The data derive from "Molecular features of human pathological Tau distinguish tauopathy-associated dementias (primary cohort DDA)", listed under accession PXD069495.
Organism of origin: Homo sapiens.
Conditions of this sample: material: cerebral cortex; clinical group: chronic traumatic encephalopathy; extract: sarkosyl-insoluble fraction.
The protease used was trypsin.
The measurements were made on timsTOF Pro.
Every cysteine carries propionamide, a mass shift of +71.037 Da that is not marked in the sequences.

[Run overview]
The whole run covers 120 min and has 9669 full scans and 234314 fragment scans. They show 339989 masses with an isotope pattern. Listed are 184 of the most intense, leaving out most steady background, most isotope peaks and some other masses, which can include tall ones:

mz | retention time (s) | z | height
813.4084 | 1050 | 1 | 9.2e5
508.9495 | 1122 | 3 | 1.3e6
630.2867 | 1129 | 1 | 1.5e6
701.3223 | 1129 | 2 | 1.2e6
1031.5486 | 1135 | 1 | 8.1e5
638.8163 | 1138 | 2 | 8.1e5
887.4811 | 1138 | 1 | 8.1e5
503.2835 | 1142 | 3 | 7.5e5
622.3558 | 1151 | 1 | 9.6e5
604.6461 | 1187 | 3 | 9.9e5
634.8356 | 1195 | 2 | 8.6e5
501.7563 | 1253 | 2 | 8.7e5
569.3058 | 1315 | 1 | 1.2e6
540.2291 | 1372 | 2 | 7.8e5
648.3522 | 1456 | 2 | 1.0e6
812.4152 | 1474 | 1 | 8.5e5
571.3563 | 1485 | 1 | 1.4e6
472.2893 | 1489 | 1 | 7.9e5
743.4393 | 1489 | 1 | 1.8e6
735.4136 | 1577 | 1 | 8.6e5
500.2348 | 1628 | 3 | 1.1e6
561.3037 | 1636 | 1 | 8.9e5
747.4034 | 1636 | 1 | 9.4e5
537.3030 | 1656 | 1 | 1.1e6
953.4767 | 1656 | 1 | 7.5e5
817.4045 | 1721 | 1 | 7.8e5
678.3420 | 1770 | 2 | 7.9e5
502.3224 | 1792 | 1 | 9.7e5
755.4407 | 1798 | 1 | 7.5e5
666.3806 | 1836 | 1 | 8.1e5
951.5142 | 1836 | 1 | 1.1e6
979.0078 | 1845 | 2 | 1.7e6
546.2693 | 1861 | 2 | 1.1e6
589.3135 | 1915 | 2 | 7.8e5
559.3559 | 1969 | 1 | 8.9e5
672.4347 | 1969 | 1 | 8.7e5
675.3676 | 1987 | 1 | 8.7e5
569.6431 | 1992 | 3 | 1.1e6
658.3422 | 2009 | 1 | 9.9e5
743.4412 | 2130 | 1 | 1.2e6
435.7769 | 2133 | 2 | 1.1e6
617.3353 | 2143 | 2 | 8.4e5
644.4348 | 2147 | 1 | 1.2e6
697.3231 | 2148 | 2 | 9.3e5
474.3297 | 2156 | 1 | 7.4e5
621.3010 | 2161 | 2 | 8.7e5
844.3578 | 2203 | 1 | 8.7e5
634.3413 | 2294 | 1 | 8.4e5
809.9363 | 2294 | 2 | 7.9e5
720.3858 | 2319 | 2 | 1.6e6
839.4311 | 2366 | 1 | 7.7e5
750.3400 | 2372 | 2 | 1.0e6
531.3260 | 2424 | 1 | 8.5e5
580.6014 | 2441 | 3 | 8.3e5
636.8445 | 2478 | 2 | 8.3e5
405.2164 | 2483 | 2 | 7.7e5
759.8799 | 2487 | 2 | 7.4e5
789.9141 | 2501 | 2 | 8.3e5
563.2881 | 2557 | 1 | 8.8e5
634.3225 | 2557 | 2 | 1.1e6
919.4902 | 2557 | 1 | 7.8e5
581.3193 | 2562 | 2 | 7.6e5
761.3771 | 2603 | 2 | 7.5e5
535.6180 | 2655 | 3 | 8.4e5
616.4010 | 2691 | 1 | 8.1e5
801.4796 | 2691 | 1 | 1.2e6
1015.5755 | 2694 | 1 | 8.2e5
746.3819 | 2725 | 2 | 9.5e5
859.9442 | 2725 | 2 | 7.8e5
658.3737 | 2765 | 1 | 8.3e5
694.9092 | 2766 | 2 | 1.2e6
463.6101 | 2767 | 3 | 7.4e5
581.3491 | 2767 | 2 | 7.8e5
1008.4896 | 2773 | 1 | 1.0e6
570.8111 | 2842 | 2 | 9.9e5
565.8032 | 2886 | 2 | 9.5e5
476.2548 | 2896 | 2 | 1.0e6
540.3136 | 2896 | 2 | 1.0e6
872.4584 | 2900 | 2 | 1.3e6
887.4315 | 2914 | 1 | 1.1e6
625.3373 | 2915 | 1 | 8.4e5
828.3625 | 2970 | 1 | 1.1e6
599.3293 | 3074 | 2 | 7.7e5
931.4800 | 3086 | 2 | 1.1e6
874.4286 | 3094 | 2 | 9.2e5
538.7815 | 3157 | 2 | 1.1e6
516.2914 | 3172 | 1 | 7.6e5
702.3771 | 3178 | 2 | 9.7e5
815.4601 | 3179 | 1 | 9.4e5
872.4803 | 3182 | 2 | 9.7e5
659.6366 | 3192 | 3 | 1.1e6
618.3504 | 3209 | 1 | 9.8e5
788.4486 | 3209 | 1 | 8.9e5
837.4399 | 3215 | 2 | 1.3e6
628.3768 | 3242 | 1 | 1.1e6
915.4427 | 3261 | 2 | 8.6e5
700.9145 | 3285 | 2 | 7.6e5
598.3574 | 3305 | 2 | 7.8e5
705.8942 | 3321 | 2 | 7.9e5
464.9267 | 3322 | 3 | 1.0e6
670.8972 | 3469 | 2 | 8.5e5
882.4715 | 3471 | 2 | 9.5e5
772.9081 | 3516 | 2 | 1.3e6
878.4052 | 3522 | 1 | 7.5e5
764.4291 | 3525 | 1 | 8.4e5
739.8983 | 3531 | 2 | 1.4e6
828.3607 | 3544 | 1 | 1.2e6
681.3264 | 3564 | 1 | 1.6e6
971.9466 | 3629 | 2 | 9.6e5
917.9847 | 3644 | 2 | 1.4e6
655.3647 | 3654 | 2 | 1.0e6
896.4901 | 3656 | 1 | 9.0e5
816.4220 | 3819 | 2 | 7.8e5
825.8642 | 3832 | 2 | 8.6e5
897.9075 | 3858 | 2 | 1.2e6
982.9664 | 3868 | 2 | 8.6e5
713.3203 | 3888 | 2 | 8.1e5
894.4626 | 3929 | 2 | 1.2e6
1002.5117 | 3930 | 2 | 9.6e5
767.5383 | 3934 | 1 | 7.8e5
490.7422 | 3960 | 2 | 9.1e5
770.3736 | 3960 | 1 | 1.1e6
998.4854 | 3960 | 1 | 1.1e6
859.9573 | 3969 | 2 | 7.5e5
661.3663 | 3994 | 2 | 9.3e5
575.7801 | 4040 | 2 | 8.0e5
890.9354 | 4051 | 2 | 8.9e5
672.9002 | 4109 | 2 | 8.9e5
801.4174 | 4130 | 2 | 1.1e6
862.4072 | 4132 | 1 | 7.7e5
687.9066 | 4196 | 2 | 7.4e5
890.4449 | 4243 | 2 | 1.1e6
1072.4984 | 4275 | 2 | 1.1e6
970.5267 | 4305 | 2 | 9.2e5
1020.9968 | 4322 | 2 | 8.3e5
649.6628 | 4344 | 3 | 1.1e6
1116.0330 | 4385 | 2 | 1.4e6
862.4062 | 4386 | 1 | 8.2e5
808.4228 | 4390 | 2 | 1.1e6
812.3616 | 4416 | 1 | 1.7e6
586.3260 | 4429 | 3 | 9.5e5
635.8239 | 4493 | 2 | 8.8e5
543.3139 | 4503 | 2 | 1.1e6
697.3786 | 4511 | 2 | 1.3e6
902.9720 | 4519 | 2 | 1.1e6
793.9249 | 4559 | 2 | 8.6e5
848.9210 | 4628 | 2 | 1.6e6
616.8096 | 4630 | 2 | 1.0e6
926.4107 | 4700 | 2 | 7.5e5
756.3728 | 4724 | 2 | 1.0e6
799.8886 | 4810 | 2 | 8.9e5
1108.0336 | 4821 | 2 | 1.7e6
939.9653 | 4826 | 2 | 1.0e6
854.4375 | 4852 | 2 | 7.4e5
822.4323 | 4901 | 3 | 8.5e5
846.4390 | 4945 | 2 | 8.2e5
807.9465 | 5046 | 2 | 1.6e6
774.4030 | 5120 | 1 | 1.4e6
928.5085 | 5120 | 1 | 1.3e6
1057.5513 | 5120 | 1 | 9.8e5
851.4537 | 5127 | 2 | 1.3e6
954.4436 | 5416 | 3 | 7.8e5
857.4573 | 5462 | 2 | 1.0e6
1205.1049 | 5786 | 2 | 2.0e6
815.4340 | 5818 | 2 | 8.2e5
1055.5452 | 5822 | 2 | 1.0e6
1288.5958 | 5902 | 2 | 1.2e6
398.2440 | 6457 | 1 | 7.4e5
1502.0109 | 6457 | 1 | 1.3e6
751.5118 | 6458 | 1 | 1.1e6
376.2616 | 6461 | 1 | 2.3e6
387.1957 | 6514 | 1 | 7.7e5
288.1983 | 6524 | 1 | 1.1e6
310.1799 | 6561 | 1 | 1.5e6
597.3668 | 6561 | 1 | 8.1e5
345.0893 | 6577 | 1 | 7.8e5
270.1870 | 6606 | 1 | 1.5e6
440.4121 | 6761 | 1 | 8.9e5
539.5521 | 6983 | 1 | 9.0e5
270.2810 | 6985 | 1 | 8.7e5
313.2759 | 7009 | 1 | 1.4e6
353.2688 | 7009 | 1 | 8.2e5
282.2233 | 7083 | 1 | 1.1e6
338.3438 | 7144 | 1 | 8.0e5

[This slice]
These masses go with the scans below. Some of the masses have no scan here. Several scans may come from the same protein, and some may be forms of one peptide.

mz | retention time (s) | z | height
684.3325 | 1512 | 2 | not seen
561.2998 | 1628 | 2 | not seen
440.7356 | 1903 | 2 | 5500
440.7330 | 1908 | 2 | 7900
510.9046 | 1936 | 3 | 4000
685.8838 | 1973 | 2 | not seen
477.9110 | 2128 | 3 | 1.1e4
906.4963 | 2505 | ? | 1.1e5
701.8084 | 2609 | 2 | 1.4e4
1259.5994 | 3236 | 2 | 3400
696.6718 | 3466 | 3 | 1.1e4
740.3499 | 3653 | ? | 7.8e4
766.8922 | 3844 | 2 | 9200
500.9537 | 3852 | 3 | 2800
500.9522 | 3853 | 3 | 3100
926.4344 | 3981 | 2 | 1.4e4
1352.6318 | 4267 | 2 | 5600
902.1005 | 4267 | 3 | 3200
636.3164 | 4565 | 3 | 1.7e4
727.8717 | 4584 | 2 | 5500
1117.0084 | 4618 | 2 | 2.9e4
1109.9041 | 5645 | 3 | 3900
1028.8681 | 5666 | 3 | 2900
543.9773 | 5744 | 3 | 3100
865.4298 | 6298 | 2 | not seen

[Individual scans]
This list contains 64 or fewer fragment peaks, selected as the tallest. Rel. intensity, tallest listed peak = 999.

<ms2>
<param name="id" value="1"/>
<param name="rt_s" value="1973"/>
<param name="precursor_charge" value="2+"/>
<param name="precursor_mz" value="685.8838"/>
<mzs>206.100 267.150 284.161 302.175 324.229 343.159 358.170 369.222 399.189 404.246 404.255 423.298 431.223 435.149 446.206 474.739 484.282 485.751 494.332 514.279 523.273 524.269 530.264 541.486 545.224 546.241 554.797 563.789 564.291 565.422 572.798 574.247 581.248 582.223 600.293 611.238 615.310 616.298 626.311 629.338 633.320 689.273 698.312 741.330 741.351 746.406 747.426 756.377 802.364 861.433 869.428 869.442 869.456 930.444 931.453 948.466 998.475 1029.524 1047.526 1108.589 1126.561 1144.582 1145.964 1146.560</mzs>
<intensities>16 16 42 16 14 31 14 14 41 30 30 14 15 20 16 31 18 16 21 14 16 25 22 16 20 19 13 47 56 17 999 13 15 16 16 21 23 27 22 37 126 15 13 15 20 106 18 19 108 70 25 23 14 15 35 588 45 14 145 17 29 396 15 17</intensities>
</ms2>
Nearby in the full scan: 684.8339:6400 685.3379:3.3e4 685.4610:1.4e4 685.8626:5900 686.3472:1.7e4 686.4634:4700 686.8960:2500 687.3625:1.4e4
Candidate: LIPVSDINDKEK
Match confidence: very high
Source protein: Amidophosphoribosyltransferase (PPAT, Q06203)
Marked peaks: 404.246 is y3 +KEK, 633.320 is y5 +ND, 746.406 is y6 +I, 861.433 is y7 +D, 431.223 is y7 2+, 948.466 is y8 +S, 474.739 is y8 2+, 1047.526 is y9 +V, 524.269 is y9 2+, 1144.582 is y10 +P, 572.798 is y10 2+, 629.338 is y11 2+ +I, 324.229 is b3 +LIP, 423.298 is b4 +V, 615.310 is y5-H2O, 616.298 is y5-NH3, 930.444 is y8-H2O, 931.453 is y8-NH3, 1029.524 is y9-H2O, 1126.561 is y10-H2O, 563.789 is y10-H2O 2+, 564.291 is y10-NH3 2+, 284.161 is int(PVS), 399.189 is int(PVSD)

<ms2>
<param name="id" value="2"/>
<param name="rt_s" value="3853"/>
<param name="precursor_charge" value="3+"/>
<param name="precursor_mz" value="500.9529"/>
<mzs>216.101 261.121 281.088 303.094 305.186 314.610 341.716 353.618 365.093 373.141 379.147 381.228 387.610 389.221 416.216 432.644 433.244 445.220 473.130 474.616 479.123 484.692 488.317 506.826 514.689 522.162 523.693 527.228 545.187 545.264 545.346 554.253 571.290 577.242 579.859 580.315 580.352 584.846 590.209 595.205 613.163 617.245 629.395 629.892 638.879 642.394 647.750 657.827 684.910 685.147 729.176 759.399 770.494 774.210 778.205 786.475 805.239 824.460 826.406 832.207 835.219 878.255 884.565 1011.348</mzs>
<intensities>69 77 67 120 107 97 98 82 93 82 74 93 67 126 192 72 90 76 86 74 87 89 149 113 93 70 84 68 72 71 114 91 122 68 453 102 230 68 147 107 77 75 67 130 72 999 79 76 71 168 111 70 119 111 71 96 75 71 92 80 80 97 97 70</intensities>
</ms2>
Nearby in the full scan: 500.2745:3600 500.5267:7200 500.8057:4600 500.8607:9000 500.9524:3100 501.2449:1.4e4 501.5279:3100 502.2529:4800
Candidate: DQVFQLKPGLSLR
Match confidence: very high
Source protein: Guanine nucleotide exchange factor C9orf72 (C9orf72, Q96LT7)
Marked peaks: 488.317 is y4, 545.346 is y5 +G, 642.394 is y6 +P, 770.494 is y7 +K, 579.859 is y10 2+ +FQL, 629.395 is y11 2+ +V, 684.910 is y12-NH3 2+, 216.101 is a2, 389.221 is int(FQL)

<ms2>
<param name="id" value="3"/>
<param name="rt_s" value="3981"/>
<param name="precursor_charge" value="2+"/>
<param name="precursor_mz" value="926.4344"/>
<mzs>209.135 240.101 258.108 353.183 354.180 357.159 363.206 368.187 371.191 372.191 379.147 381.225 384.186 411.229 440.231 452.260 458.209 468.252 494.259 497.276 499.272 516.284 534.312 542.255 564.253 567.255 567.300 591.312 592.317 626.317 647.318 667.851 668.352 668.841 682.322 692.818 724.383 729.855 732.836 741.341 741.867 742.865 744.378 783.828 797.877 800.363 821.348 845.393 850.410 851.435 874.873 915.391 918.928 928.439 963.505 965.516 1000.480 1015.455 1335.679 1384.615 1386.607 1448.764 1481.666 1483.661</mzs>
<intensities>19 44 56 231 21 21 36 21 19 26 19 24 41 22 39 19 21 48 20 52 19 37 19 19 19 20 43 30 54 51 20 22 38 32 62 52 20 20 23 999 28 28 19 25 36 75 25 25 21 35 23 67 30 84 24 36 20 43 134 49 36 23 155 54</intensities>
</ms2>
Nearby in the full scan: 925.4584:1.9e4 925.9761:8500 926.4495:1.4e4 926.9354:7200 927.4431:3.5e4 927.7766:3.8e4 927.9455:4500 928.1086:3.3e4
Candidate: (+42.01)-AGSLPPCVVDCGTGYTK
Match confidence: very high
Source protein: Actin-related protein 3B (ACTR3B, Q9P1U1)
Marked peaks: 411.229 is y3 +YTK, 626.317 is y6 +GTG, 800.363 is y7 +C, 915.391 is y8 +D, 692.818 is y12 2+, 1481.666 is y13 +P, 741.341 is y13 2+, 797.877 is y14 2+ +L, 258.108 is b3 +(+42.01)-AGS, 371.191 is b4 +L, 468.252 is b5 +P, 1384.615 is b13, 732.836 is y13-NH3 2+, 240.101 is b3-H2O, 353.183 is b4-H2O, 567.300 is int(PPCVV), 682.322 is int(PPCVVD)

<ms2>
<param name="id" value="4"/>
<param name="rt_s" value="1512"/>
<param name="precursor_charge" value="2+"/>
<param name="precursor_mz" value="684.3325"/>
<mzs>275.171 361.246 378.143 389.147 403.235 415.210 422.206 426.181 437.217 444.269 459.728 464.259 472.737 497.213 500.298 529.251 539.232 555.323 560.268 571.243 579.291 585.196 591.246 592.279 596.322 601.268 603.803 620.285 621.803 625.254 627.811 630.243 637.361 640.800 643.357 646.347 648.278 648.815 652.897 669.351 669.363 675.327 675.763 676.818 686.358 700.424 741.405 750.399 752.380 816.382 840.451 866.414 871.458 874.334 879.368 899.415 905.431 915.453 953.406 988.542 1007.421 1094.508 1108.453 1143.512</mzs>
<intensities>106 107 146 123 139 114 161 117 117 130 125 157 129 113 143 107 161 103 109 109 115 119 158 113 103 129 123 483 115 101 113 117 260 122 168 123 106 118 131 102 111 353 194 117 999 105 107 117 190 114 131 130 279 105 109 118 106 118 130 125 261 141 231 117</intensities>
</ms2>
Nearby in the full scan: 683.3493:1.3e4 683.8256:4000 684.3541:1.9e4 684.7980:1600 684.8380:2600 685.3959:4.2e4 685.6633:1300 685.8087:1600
Candidate: KPCESDFETIK
Match confidence: very high
Source protein: Microtubule-associated serine/threonine-protein kinase 3 (MAST3, O60307)
Marked peaks: 361.246 is y3 +TIK, 637.361 is y5 +FE, 752.380 is y6 +D, 620.285 is y10 2+, 529.251 is b4, 1007.421 is b8, 1108.453 is b9 +T, 675.327 is parent-H2O 2+

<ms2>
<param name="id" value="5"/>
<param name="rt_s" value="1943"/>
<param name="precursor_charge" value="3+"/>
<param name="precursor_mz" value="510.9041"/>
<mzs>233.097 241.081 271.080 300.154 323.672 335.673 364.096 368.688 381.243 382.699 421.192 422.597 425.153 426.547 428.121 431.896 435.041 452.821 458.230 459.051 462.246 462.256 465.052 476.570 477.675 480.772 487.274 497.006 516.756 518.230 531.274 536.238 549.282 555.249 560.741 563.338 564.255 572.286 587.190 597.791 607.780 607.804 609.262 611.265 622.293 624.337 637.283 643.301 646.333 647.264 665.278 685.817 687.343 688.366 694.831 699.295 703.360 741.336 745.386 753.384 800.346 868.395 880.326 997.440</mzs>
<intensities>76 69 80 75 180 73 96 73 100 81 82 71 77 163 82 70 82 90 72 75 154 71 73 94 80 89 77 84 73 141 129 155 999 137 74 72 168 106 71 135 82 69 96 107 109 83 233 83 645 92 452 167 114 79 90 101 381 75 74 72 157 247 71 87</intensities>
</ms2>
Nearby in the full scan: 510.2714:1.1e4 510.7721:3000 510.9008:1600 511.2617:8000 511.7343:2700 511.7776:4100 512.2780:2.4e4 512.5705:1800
Candidate: KDYEEYGPSICR
Match confidence: very high
Source protein: Actin-related protein 3B (ACTR3B, Q9P1U1)
Marked peaks: 462.246 is y3 +ICR, 549.282 is y4 +S, 646.333 is y5 +P, 323.672 is y5 2+, 703.360 is y6 +G, 536.238 is b4, 665.278 is b5 +E, 531.274 is y4-H2O, 518.230 is b4-H2O, 647.264 is b5-H2O, 637.283 is a5

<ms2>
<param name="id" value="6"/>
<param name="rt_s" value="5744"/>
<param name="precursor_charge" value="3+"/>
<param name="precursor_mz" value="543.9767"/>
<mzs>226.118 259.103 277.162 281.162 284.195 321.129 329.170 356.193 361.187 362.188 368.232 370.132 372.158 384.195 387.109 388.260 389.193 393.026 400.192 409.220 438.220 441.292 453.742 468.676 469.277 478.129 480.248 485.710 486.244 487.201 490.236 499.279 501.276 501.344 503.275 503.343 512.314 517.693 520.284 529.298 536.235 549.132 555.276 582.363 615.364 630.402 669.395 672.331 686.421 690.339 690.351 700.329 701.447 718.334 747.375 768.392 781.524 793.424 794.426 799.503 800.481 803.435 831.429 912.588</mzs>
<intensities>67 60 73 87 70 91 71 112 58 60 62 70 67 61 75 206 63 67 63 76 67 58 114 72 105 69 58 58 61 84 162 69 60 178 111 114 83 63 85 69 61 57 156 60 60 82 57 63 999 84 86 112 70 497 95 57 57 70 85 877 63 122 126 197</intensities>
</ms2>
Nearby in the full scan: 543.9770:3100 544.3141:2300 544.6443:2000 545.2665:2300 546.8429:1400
Candidate: TDLPQYIIGQLGLAK
Match confidence: high
Source protein: Microtubule-associated serine/threonine-protein kinase 3 (MAST3, O60307)
Marked peaks: 388.260 is y4, 501.344 is y5 +L, 686.421 is y7 +GQ, 799.503 is y8 +I, 912.588 is y9 +I, 555.276 is b5, 718.334 is b6 +Y, 831.429 is b7 +I, 669.395 is y7-NH3, 700.329 is b6-H2O, 690.351 is a6, 803.435 is a7, 226.118 is int(PQ), 284.195 is int(IIG), 356.193 is int(GQLG)

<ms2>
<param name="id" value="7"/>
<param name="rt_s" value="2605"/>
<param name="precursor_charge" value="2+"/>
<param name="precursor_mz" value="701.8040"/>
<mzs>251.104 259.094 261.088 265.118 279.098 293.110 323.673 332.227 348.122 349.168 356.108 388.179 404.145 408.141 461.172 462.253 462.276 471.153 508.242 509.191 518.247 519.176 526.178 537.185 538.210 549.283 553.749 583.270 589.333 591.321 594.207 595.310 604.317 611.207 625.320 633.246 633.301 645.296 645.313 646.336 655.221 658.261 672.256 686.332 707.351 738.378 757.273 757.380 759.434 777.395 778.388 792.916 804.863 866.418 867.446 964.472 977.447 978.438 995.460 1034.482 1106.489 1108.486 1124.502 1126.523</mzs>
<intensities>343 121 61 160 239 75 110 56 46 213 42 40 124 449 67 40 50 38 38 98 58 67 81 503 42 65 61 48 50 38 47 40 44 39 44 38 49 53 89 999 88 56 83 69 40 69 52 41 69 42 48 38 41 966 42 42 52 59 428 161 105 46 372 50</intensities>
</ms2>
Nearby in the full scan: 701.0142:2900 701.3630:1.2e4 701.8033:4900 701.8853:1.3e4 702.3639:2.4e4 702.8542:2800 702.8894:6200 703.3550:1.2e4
Against scan 5, this peptide measures about 128.10 Da lighter. Shared peaks include scan 5's y3, y4, y5 and y5 2+. Moved by the same mass: that scan's b4 to 408.141 (b3 here), b5 to 537.185 (b4 here).
Candidate: DYEEYGPSICR
Match confidence: very high
Source protein: Actin-related protein 3B (ACTR3B, Q9P1U1)
Marked peaks: 349.168 is y2 +CR, 462.253 is y3 +I, 549.283 is y4 +S, 646.336 is y5 +P, 323.673 is y5 2+, 866.418 is y7 +YG, 995.460 is y8 +E, 1124.502 is y9 +E, 279.098 is b2 +DY, 408.141 is b3 +E, 537.185 is b4 +E, 757.273 is b6 +YG, 686.332 is y6-NH3, 977.447 is y8-H2O, 978.438 is y8-NH3, 1106.489 is y9-H2O, 553.749 is y9-H2O 2+, 261.088 is b2-H2O, 519.176 is b4-H2O, 251.104 is a2, 509.191 is a4, 259.094 is int(EE)

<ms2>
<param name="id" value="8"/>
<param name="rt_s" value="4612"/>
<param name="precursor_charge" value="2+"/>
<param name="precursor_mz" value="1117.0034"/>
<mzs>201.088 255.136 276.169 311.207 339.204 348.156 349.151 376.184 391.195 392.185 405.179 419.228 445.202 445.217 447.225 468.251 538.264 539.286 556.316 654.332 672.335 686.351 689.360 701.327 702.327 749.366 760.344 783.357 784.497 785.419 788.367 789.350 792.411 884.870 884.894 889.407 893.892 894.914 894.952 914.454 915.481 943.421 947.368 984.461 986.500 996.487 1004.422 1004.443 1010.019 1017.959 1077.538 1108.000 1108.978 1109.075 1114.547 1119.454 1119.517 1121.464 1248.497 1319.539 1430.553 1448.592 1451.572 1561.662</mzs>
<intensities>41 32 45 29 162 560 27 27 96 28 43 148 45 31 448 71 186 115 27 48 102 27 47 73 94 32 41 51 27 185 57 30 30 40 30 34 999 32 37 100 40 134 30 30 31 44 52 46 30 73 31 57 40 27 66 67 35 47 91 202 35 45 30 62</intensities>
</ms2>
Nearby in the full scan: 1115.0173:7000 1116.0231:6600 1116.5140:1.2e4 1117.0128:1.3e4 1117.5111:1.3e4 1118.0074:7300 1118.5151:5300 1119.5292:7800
Candidate: AEFVPQLEAEDDTSYFDTR
Match confidence: very high
Source protein: Microtubule-associated serine/threonine-protein kinase 3 (MAST3, O60307)
Marked peaks: 276.169 is y2 +TR, 391.195 is y3 +D, 538.264 is y4 +F, 701.327 is y5 +Y, 788.367 is y6 +S, 889.407 is y7 +T, 1004.422 is y8 +D, 1119.454 is y9 +D, 1248.497 is y10 +E, 1319.539 is y11 +A, 1448.592 is y12 +E, 1561.662 is y13 +L, 893.892 is y15 2+ +PQ, 943.421 is y16 2+ +V, 201.088 is b2 +AE, 348.156 is b3 +F, 447.225 is b4 +V, 672.335 is b6 +PQ, 785.419 is b7 +L, 914.454 is b8 +E, 1114.547 is b10 +AE, 1430.553 is y12-H2O, 884.894 is y15-H2O 2+, 654.332 is b6-H2O, 419.228 is a4, 1108.000 is parent-H2O 2+, 339.204 is int(PQL), 539.286 is int(PQLEA)

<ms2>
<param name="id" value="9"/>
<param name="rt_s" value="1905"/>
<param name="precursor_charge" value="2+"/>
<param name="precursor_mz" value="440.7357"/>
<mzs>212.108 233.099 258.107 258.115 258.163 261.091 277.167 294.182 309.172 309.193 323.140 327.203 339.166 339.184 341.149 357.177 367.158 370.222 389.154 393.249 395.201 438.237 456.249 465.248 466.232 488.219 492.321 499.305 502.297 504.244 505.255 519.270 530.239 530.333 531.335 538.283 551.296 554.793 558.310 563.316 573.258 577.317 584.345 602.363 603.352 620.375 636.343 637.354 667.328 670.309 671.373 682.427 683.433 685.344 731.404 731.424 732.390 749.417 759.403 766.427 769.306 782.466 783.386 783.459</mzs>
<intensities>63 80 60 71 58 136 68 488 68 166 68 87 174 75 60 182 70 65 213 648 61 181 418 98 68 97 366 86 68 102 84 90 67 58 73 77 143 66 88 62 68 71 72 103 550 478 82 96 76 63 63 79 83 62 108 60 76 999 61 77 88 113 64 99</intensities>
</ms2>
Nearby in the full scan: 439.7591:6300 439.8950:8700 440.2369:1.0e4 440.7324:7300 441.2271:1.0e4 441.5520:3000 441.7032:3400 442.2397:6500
Candidate: MEQVVFK
Match confidence: very high
Source protein: Actin-related protein 3B (ACTR3B, Q9P1U1)
Marked peaks: 294.182 is y2 +FK, 393.249 is y3 +V, 492.321 is y4 +V, 620.375 is y5 +Q, 749.417 is y6 +E, 261.091 is b2 +ME, 389.154 is b3 +Q, 488.219 is b4 +V, 603.352 is y5-NH3, 731.404 is y6-H2O, 732.390 is y6-NH3, 233.099 is a2, 258.107 is int(EQ), 327.203 is int(QVV), 339.166 is int(EQV-H2O), 357.177 is int(EQV), 456.249 is int(EQVV)

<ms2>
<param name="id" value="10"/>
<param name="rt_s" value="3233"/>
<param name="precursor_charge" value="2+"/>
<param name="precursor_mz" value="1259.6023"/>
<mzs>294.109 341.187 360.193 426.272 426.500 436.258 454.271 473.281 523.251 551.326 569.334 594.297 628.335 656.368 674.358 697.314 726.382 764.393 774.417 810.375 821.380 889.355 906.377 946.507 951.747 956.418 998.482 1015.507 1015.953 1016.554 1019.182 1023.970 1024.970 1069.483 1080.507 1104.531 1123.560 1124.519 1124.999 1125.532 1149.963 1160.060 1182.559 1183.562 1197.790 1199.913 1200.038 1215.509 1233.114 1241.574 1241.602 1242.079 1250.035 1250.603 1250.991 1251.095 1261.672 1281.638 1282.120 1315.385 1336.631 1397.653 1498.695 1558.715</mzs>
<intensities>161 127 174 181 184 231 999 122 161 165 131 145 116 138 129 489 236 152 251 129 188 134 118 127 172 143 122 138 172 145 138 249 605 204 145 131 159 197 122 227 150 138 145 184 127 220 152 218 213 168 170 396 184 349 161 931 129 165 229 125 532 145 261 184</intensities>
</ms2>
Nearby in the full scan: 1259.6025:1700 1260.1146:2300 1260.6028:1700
Candidate: SLASLPSSGYGTNTPSSTLSSSSSSR
Match confidence: high
Source protein: Microtubule-associated serine/threonine-protein kinase 3 (MAST3, O60307)
Marked peaks: 523.251 is y5, 697.314 is y7 +SS, 998.482 is y10 +STL, 1182.559 is y12 +PS, 1397.653 is y14 +NT, 1498.695 is y15 +T, 1023.970 is y21 2+, 1080.507 is y22 2+ +L, 569.334 is b6, 656.368 is b7 +S, 1336.631 is b14, 341.187 is b4-H2O, 454.271 is b5-H2O, 551.326 is b6-H2O, 1250.603 is parent-H2O 2+, 1251.095 is parent-NH3 2+, 1183.562 is y12 iso1

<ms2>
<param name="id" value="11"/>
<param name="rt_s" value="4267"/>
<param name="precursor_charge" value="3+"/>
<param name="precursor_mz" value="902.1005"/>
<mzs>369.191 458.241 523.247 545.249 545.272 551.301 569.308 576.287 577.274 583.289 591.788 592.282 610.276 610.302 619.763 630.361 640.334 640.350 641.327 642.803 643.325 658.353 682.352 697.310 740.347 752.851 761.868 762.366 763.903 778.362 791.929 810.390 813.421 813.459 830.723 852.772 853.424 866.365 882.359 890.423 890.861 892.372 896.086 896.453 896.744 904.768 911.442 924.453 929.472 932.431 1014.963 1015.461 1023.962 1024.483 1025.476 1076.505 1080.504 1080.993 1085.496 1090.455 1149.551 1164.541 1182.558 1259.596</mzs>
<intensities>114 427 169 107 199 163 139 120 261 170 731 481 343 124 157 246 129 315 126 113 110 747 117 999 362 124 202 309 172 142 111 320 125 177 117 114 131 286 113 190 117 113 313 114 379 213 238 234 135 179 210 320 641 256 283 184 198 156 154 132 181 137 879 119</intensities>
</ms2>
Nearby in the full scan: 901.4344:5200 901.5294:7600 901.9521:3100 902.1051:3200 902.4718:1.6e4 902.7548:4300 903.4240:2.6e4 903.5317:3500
Compared with scan 10, this peptide measures about 186.09 Da heavier. Shared peaks include scan 10's y5, y7, y12, y21 2+ and y22 2+.
Candidate: WSLASLPSSGYGTNTPSSTLSSSSSSR
Match confidence: very high
Source protein: Microtubule-associated serine/threonine-protein kinase 3 (MAST3, O60307)
Marked peaks: 523.247 is y5, 610.276 is y6 +S, 697.310 is y7 +S, 810.390 is y8 +L, 911.442 is y9 +T, 1085.496 is y11 +SS, 1182.558 is y12 +P, 591.788 is y12 2+, 778.362 is y16 2+, 1023.962 is y21 2+, 1080.504 is y22 2+ +L, 1259.596 is y26 2+, 458.241 is b4, 545.272 is b5 +S, 658.353 is b6 +L, 929.472 is b9 +PSS, 1149.551 is b11 +GY, 1164.541 is y12-H2O, 1014.963 is y21-H2O 2+, 369.191 is b3-H2O, 640.350 is b6-H2O, 630.361 is a6, 896.086 is parent-H2O 3+, 1015.461 is y21-H2O 2+ iso1

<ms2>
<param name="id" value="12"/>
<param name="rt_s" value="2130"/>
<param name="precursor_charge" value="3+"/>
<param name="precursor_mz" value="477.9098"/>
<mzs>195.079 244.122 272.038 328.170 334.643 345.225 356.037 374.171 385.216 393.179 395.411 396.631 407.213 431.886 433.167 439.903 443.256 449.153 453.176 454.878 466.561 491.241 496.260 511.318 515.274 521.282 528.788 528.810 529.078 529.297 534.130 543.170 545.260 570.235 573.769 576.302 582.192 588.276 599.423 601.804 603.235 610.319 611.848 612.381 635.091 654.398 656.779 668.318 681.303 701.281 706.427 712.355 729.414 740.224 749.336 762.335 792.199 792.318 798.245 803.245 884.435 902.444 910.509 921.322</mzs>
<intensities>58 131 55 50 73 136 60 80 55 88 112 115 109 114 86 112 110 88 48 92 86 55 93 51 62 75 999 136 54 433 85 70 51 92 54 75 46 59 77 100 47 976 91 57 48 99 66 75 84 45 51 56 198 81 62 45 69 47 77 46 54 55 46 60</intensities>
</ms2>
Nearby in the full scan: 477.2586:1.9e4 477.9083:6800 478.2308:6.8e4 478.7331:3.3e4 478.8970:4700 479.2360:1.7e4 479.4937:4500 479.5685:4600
Candidate: DPYGNRPLCIGR
Match confidence: very high
Source protein: Amidophosphoribosyltransferase (PPAT, Q06203)
Marked peaks: 345.225 is y3 +IGR, 729.414 is y6 +PLC, 443.256 is y7 2+ +R, 528.788 is y9 2+ +GN, 610.319 is y10 2+ +Y, 407.213 is y10 3+, 433.167 is b4, 601.804 is y10-NH3 2+, 195.079 is b2-H2O, 328.170 is int(GNR)

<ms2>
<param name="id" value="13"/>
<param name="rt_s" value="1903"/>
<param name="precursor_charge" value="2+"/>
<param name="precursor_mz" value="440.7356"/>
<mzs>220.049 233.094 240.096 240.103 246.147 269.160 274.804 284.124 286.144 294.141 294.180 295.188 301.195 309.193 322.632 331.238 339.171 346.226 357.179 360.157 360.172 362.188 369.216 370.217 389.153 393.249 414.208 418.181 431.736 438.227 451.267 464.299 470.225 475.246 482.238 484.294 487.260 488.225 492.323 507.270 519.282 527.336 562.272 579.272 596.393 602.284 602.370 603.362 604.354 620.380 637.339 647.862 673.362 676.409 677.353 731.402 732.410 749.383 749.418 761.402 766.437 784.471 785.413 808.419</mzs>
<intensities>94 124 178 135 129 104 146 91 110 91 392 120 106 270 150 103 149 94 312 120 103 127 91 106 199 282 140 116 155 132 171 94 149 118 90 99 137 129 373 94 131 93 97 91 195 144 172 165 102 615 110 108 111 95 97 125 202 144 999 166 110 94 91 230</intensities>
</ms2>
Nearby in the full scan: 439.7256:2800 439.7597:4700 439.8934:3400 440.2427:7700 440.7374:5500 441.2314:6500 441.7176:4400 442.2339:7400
The same precursor as scan 9 and at about the same time. Shared peaks include scan 9's b3, b4, y2, y3, y4, y5 and y6.
Candidate: MEQVVFK
Match confidence: very high
Source protein: Actin-related protein 3B (ACTR3B, Q9P1U1)
Marked peaks: 294.180 is y2 +FK, 393.249 is y3 +V, 492.323 is y4 +V, 620.380 is y5 +Q, 749.418 is y6 +E, 389.153 is b3 +MEQ, 488.225 is b4 +V, 603.362 is y5-NH3, 731.402 is y6-H2O, 732.410 is y6-NH3, 233.094 is a2, 431.736 is parent-H2O 2+, 339.171 is int(EQV-H2O), 357.179 is int(EQV)

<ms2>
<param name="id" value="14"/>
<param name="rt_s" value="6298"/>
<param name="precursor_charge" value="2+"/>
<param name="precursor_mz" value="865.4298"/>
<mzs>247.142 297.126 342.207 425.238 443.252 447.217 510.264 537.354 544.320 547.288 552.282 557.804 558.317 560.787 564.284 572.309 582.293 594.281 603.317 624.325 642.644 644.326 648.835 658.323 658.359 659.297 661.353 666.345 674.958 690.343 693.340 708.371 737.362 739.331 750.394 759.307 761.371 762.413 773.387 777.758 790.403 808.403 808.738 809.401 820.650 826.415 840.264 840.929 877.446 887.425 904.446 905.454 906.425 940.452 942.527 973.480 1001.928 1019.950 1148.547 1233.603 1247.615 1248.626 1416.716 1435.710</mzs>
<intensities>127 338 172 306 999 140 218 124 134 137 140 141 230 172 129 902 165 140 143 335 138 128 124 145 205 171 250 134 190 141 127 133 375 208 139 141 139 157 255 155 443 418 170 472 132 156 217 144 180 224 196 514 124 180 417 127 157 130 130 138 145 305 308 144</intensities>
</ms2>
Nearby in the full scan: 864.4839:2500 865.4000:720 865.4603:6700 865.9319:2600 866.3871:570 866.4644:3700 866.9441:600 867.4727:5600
Candidate: DILTFAENPFVVSMF
Match confidence: very high
Source protein: Microtubule-associated serine/threonine-protein kinase 3 (MAST3, O60307) (or a close relative)
Marked peaks: 297.126 is y2 +MF, 582.293 is y5 +VVS, 826.415 is y7 +PF, 940.452 is y8 +N, 342.207 is b3 +DIL, 443.252 is b4 +T, 661.353 is b6 +FA, 790.403 is b7 +E, 904.446 is b8 +N, 1148.547 is b10 +PF, 1247.615 is b11 +V, 564.284 is y5-H2O, 808.403 is y7-H2O, 425.238 is b4-H2O, 572.309 is b5-H2O, 887.425 is b8-NH3, 1416.716 is b13-NH3

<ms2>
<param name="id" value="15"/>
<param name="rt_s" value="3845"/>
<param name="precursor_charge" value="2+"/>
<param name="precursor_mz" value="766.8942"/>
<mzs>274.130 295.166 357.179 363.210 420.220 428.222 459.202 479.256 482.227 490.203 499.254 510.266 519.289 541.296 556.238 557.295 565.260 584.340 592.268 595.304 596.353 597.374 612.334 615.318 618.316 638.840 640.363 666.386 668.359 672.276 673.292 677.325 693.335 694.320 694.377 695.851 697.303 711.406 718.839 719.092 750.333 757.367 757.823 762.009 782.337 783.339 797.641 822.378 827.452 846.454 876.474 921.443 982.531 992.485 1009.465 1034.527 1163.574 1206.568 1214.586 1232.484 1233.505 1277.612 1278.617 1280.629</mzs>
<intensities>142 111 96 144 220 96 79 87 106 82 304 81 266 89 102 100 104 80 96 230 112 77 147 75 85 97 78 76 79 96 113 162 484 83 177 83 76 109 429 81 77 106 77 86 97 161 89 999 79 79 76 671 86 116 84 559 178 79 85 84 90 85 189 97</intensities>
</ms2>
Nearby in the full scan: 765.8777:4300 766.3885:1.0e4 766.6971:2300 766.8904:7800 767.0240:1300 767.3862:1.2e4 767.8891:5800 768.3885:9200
Candidate: AALNELVECVGSTR
Match confidence: very high
Source protein: Serine/threonine-protein phosphatase 2A 56 kDa regulatory subunit beta isoform (PPP2R5B, Q15173)
Marked peaks: 420.220 is y4, 519.289 is y5 +V, 693.335 is y6 +C, 822.378 is y7 +E, 921.443 is y8 +V, 1034.527 is y9 +L, 1163.574 is y10 +E, 1277.612 is y11 +N, 695.851 is y12 2+ +L, 499.254 is b5, 612.334 is b6 +L, 711.406 is b7 +V, 482.227 is b5-NH3, 595.304 is b6-NH3, 694.377 is b7-NH3, 584.340 is a6, 357.179 is int(LNE)

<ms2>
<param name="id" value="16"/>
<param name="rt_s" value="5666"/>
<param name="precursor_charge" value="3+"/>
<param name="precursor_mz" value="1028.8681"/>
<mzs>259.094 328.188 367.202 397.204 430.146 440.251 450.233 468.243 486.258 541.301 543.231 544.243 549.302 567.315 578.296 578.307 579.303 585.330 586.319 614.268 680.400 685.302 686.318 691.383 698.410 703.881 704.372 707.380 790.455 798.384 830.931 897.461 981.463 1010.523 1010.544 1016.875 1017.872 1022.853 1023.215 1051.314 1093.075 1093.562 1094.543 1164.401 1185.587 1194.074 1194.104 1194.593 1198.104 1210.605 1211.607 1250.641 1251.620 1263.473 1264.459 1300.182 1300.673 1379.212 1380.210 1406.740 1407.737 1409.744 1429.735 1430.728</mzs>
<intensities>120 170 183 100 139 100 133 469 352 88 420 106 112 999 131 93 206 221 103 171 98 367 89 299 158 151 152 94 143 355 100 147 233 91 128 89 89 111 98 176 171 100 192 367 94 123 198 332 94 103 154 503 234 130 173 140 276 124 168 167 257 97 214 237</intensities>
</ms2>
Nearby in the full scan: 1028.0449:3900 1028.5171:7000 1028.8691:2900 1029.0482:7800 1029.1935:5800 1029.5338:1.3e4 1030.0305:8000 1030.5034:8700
Candidate: TLTGIVIDSGDGVTHVIPVAEGYVIGSCIK
Match confidence: high
Source protein: Actin-related protein 3B (ACTR3B, Q9P1U1) (or a close relative)
Marked peaks: 578.296 is y5, 691.383 is y6 +I, 790.455 is y7 +V, 1010.544 is y9 +GY, 1210.605 is y11 +AE, 1406.740 is y13 +PV, 703.881 is y13 2+, 1093.075 is y21 2+, 1194.104 is y23 2+ +DS, 1250.641 is y24 2+ +I, 1300.182 is y25 2+ +V, 1185.587 is y23-NH3 2+, 1023.215 is parent-NH3 3+, 1211.607 is y11 iso1, 1300.673 is y25 2+ iso1, 1407.737 is y13 iso1

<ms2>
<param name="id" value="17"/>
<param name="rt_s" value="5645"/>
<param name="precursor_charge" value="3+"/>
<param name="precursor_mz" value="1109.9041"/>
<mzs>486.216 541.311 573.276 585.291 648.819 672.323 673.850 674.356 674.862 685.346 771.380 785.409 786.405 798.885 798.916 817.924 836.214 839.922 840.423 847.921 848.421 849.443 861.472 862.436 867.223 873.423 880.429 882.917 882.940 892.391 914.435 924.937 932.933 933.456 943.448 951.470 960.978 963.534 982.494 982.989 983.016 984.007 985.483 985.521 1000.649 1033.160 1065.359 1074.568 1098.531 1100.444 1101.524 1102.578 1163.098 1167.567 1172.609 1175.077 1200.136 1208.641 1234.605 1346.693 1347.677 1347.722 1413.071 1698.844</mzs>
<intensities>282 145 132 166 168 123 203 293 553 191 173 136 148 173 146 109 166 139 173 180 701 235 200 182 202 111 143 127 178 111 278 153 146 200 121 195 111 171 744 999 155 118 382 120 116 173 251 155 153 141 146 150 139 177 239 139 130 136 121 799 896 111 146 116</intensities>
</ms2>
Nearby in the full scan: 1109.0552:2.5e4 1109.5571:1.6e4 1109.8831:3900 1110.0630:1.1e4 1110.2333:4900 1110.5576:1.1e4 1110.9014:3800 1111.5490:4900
Candidate: CGQQLAIEAPVDADLVSTVPESATPAALAYAGK
Match confidence: low
Source protein: Amidophosphoribosyltransferase (PPAT, Q06203), if the peptide is right
Marked peaks: 861.472 is y9, 1346.693 is y14, 673.850 is y14 2+, 672.323 is b6, 785.409 is b7 +I, 914.435 is b8 +E, 985.483 is b9 +A, 1102.578 is y12-H2O, 1163.098 is y24-H2O 2+, 674.356 is y14 2+ iso1

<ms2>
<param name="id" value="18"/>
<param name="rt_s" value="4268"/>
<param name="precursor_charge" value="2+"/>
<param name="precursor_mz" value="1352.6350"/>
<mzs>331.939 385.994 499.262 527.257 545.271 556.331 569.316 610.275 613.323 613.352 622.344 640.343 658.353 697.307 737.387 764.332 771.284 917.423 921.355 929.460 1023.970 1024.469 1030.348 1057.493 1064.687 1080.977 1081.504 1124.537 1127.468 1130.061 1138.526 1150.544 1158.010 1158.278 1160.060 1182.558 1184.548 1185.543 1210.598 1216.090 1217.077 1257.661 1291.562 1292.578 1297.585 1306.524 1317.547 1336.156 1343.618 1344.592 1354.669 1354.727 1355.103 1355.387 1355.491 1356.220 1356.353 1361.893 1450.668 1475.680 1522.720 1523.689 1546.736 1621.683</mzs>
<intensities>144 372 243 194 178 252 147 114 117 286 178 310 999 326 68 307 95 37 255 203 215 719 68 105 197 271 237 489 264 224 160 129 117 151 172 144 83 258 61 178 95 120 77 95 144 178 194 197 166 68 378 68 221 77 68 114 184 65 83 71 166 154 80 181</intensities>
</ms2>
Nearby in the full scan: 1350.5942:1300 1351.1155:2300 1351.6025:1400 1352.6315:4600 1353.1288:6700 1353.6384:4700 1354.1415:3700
Same neutral mass as scan 11, in a different charge state and at about the same time. Shared peaks include scan 11's b5, b6, b9, y6, y7, y12 and y21 2+.
Candidate: WSLASLPSSGYGTNTPSSTLSSSSSSR
Match confidence: high
Source protein: Microtubule-associated serine/threonine-protein kinase 3 (MAST3, O60307)
Marked peaks: 610.275 is y6, 697.307 is y7 +S, 1182.558 is y12, 1023.970 is y21 2+, 1216.090 is y25 2+, 545.271 is b5, 658.353 is b6 +L, 929.460 is b9 +PSS, 1522.720 is b15, 1150.544 is y24-H2O 2+, 527.257 is b5-H2O, 640.343 is b6-H2O, 737.387 is b7-H2O, 1343.618 is parent-H2O 2+

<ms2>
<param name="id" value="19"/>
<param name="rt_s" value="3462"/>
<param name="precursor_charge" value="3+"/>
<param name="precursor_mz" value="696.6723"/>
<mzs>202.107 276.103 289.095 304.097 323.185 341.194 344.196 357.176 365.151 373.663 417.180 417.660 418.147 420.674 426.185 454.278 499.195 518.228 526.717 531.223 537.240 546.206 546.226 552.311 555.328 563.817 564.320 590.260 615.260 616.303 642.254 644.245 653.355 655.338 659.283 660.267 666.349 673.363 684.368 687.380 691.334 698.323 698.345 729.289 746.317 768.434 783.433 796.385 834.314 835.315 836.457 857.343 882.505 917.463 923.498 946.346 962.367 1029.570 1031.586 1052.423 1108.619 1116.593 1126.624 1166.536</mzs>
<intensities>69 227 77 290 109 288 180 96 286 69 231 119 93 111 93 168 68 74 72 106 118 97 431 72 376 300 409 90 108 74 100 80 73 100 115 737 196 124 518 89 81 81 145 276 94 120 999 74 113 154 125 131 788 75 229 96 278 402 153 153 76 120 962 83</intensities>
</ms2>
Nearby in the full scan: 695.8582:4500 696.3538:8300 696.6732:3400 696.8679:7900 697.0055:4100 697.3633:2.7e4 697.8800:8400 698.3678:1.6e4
Candidate: CELENCQPFVVETLHGK
Match confidence: very high
Source protein: Amidophosphoribosyltransferase (PPAT, Q06203)
Marked peaks: 341.194 is y3 +HGK, 454.278 is y4 +L, 555.328 is y5 +T, 684.368 is y6 +E, 783.433 is y7 +V, 882.505 is y8 +V, 1029.570 is y9 +F, 1126.624 is y10 +P, 563.817 is y10 2+, 304.097 is b2 +CE, 417.180 is b3 +L, 546.226 is b4 +E, 660.267 is b5 +N, 834.314 is b6 +C, 962.367 is b7 +Q, 323.185 is y3-H2O, 666.349 is y6-H2O, 1108.619 is y10-H2O, 642.254 is b5-H2O, 276.103 is a2, 518.228 is a4, 289.095 is int(NC), 344.196 is int(PFV), 357.176 is int(LEN), 531.223 is int(LENC), 564.320 is y10 2+ iso1

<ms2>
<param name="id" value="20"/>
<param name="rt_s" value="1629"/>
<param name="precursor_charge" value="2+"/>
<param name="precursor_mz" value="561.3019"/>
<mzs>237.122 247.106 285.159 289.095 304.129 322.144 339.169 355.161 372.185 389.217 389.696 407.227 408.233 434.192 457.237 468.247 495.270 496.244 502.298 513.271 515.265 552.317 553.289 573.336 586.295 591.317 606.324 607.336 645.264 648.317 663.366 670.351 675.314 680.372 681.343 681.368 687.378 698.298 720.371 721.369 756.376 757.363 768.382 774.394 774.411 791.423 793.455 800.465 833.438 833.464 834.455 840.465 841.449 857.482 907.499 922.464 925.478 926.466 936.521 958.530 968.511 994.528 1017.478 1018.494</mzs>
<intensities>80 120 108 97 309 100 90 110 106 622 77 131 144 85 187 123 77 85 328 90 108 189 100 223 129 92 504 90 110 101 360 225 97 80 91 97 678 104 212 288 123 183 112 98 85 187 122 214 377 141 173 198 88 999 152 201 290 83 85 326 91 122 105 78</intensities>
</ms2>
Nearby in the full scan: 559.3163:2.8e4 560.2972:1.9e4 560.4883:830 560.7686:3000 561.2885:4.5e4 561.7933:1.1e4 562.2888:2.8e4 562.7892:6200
Candidate: YTGINAINQK
Match confidence: very high
Source protein: Actin-related protein 3B (ACTR3B, Q9P1U1) (or a close relative)
Marked peaks: 389.217 is y3 +NQK, 502.298 is y4 +I, 573.336 is y5 +A, 687.378 is y6 +N, 800.465 is y7 +I, 857.482 is y8 +G, 958.530 is y9 +T, 322.144 is b3 +YTG, 372.185 is y3-NH3, 670.351 is y6-NH3, 840.465 is y8-NH3, 247.106 is b2-H2O, 304.129 is b3-H2O, 237.122 is a2

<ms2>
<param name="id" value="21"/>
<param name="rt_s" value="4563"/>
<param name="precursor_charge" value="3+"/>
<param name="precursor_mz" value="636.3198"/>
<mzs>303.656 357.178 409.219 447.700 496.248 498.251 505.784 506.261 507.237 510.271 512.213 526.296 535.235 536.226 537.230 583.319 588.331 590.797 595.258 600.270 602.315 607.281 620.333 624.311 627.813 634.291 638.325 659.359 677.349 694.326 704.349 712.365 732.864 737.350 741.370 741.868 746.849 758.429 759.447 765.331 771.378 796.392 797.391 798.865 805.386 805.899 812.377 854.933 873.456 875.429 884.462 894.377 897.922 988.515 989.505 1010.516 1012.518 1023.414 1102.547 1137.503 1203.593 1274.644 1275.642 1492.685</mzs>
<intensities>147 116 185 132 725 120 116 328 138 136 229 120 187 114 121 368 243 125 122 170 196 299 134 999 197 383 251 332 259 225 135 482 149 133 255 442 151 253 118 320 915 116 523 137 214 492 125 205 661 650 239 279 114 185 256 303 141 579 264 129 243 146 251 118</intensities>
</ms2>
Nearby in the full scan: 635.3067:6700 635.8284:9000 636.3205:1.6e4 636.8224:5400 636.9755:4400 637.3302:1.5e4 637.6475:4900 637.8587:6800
Candidate: IGLMSMATNLYEGHIEK
Match confidence: very high
Source protein: Microtubule-associated serine/threonine-protein kinase 3 (MAST3, O60307)
Marked peaks: 526.296 is y4, 583.319 is y5 +G, 712.365 is y6 +E, 875.429 is y7 +Y, 988.515 is y8 +L, 1102.547 is y9 +N, 1203.593 is y10 +T, 602.315 is y10 2+, 1274.644 is y11 +A, 1492.685 is y13 +SM, 746.849 is y13 2+, 812.377 is y14 2+ +M, 704.349 is b7, 805.386 is b8 +T, 694.326 is y12-H2O 2+

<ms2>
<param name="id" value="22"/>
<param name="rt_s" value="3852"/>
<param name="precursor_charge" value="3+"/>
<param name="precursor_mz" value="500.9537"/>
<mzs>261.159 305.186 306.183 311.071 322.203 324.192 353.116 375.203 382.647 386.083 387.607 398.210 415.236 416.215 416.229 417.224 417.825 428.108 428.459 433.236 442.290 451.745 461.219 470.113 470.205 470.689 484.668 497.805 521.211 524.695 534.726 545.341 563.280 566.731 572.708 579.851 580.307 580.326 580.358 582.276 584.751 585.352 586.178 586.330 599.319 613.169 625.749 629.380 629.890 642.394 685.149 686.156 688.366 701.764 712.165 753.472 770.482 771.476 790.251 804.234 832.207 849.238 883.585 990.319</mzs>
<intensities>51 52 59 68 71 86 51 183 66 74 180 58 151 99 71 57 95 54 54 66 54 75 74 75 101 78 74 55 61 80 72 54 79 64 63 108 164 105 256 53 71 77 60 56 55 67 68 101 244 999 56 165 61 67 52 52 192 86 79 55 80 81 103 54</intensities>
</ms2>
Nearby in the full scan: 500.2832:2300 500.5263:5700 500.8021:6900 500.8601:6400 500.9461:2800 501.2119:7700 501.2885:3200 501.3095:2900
The same precursor as scan 2 and at about the same time. Shared peaks include that scan's y5, y6, y7 and y10 2+.
Candidate: DQVFQLKPGLSLR
Match confidence: very high
Source protein: Guanine nucleotide exchange factor C9orf72 (C9orf72, Q96LT7)
Marked peaks: 545.341 is y5, 642.394 is y6 +P, 770.482 is y7 +K, 883.585 is y8 +L, 442.290 is y8 2+, 579.851 is y10 2+ +FQ, 629.380 is y11 2+ +V, 753.472 is y7-NH3, 497.805 is y9-NH3 2+, 375.203 is int(QVF)

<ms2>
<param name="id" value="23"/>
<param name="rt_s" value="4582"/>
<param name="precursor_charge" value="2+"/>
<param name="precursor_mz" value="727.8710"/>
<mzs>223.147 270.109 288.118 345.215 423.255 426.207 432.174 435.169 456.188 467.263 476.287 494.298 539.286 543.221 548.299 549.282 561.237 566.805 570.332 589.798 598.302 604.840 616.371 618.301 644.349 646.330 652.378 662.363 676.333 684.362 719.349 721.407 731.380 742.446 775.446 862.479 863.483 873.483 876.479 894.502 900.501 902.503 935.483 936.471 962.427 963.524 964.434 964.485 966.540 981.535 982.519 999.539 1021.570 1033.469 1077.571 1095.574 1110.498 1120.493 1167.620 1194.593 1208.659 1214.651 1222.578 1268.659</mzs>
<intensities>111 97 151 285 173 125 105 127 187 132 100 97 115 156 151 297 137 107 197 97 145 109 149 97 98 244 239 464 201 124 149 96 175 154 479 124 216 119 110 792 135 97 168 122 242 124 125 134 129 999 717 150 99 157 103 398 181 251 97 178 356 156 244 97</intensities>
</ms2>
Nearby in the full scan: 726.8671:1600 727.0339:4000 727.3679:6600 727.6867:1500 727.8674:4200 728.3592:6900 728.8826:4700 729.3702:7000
Candidate: YPCFMGINIPTK
Match confidence: high
Source protein: Amidophosphoribosyltransferase (PPAT, Q06203)
Marked peaks: 345.215 is y3 +PTK, 742.446 is y7, 873.483 is y8 +M, 1194.593 is y10 +CF, 646.330 is y11 2+ +P, 435.169 is b3 +YPC, 1110.498 is b9, 719.349 is parent-NH3 2+

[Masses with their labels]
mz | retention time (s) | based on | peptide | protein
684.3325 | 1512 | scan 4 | KPCESDFETIK | MAST3
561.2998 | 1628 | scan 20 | YTGINAINQK | ACTR3B (or a close relative)
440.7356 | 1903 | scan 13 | MEQVVFK | ACTR3B
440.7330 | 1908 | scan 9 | MEQVVFK | ACTR3B
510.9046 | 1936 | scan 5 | KDYEEYGPSICR | ACTR3B
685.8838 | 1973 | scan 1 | LIPVSDINDKEK | PPAT
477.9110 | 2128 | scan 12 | DPYGNRPLCIGR | PPAT
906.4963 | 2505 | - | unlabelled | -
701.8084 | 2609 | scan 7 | DYEEYGPSICR | ACTR3B
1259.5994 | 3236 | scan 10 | SLASLPSSGYGTNTPSSTLSSSSSSR | MAST3
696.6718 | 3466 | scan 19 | CELENCQPFVVETLHGK | PPAT
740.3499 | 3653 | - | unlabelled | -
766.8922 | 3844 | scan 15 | AALNELVECVGSTR | PPP2R5B
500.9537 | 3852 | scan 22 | DQVFQLKPGLSLR | C9orf72
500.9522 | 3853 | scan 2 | DQVFQLKPGLSLR | C9orf72
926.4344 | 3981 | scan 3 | (+42.01)-AGSLPPCVVDCGTGYTK | ACTR3B
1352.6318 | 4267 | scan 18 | WSLASLPSSGYGTNTPSSTLSSSSSSR | MAST3
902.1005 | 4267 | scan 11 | WSLASLPSSGYGTNTPSSTLSSSSSSR | MAST3
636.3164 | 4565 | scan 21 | IGLMSMATNLYEGHIEK | MAST3
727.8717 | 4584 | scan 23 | YPCFMGINIPTK | PPAT
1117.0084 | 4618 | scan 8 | AEFVPQLEAEDDTSYFDTR | MAST3
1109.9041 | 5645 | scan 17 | CGQQLAIEAPVDADLVSTVPESATPAALAYAGK (uncertain) | PPAT, if the peptide is right
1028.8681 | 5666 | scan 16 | TLTGIVIDSGDGVTHVIPVAEGYVIGSCIK | ACTR3B (or a close relative)
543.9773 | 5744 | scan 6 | TDLPQYIIGQLGLAK | MAST3
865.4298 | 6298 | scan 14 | DILTFAENPFVVSMF | MAST3 (or a close relative)

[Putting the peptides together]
- Scans 1, 12, 19 and 23: 4 peptides of Amidophosphoribosyltransferase (PPAT, Q06203). These scans cover residues 100-116, 199-222 and 424-435 of its 517 residues. Scan 17 may belong here too.
- Scans 3, 5, 7, 9, 13, 16 and 20: 6 peptides of Actin-related protein 3B (ACTR3B, Q9P1U1). These scans cover residues 2-18, 93-99, 162-191, 256-265 and 398-409 of its 418 residues. 2 of the peptides could also come from a close relative.
- Scans 4, 6, 8, 10, 11, 14, 18 and 21: 7 peptides of Microtubule-associated serine/threonine-protein kinase 3 (MAST3, O60307). These scans cover residues 84-110, 312-326, 361-371, 417-431, 514-530 and 653-671 of its 1309 residues. 1 of the peptides could also come from a close relative.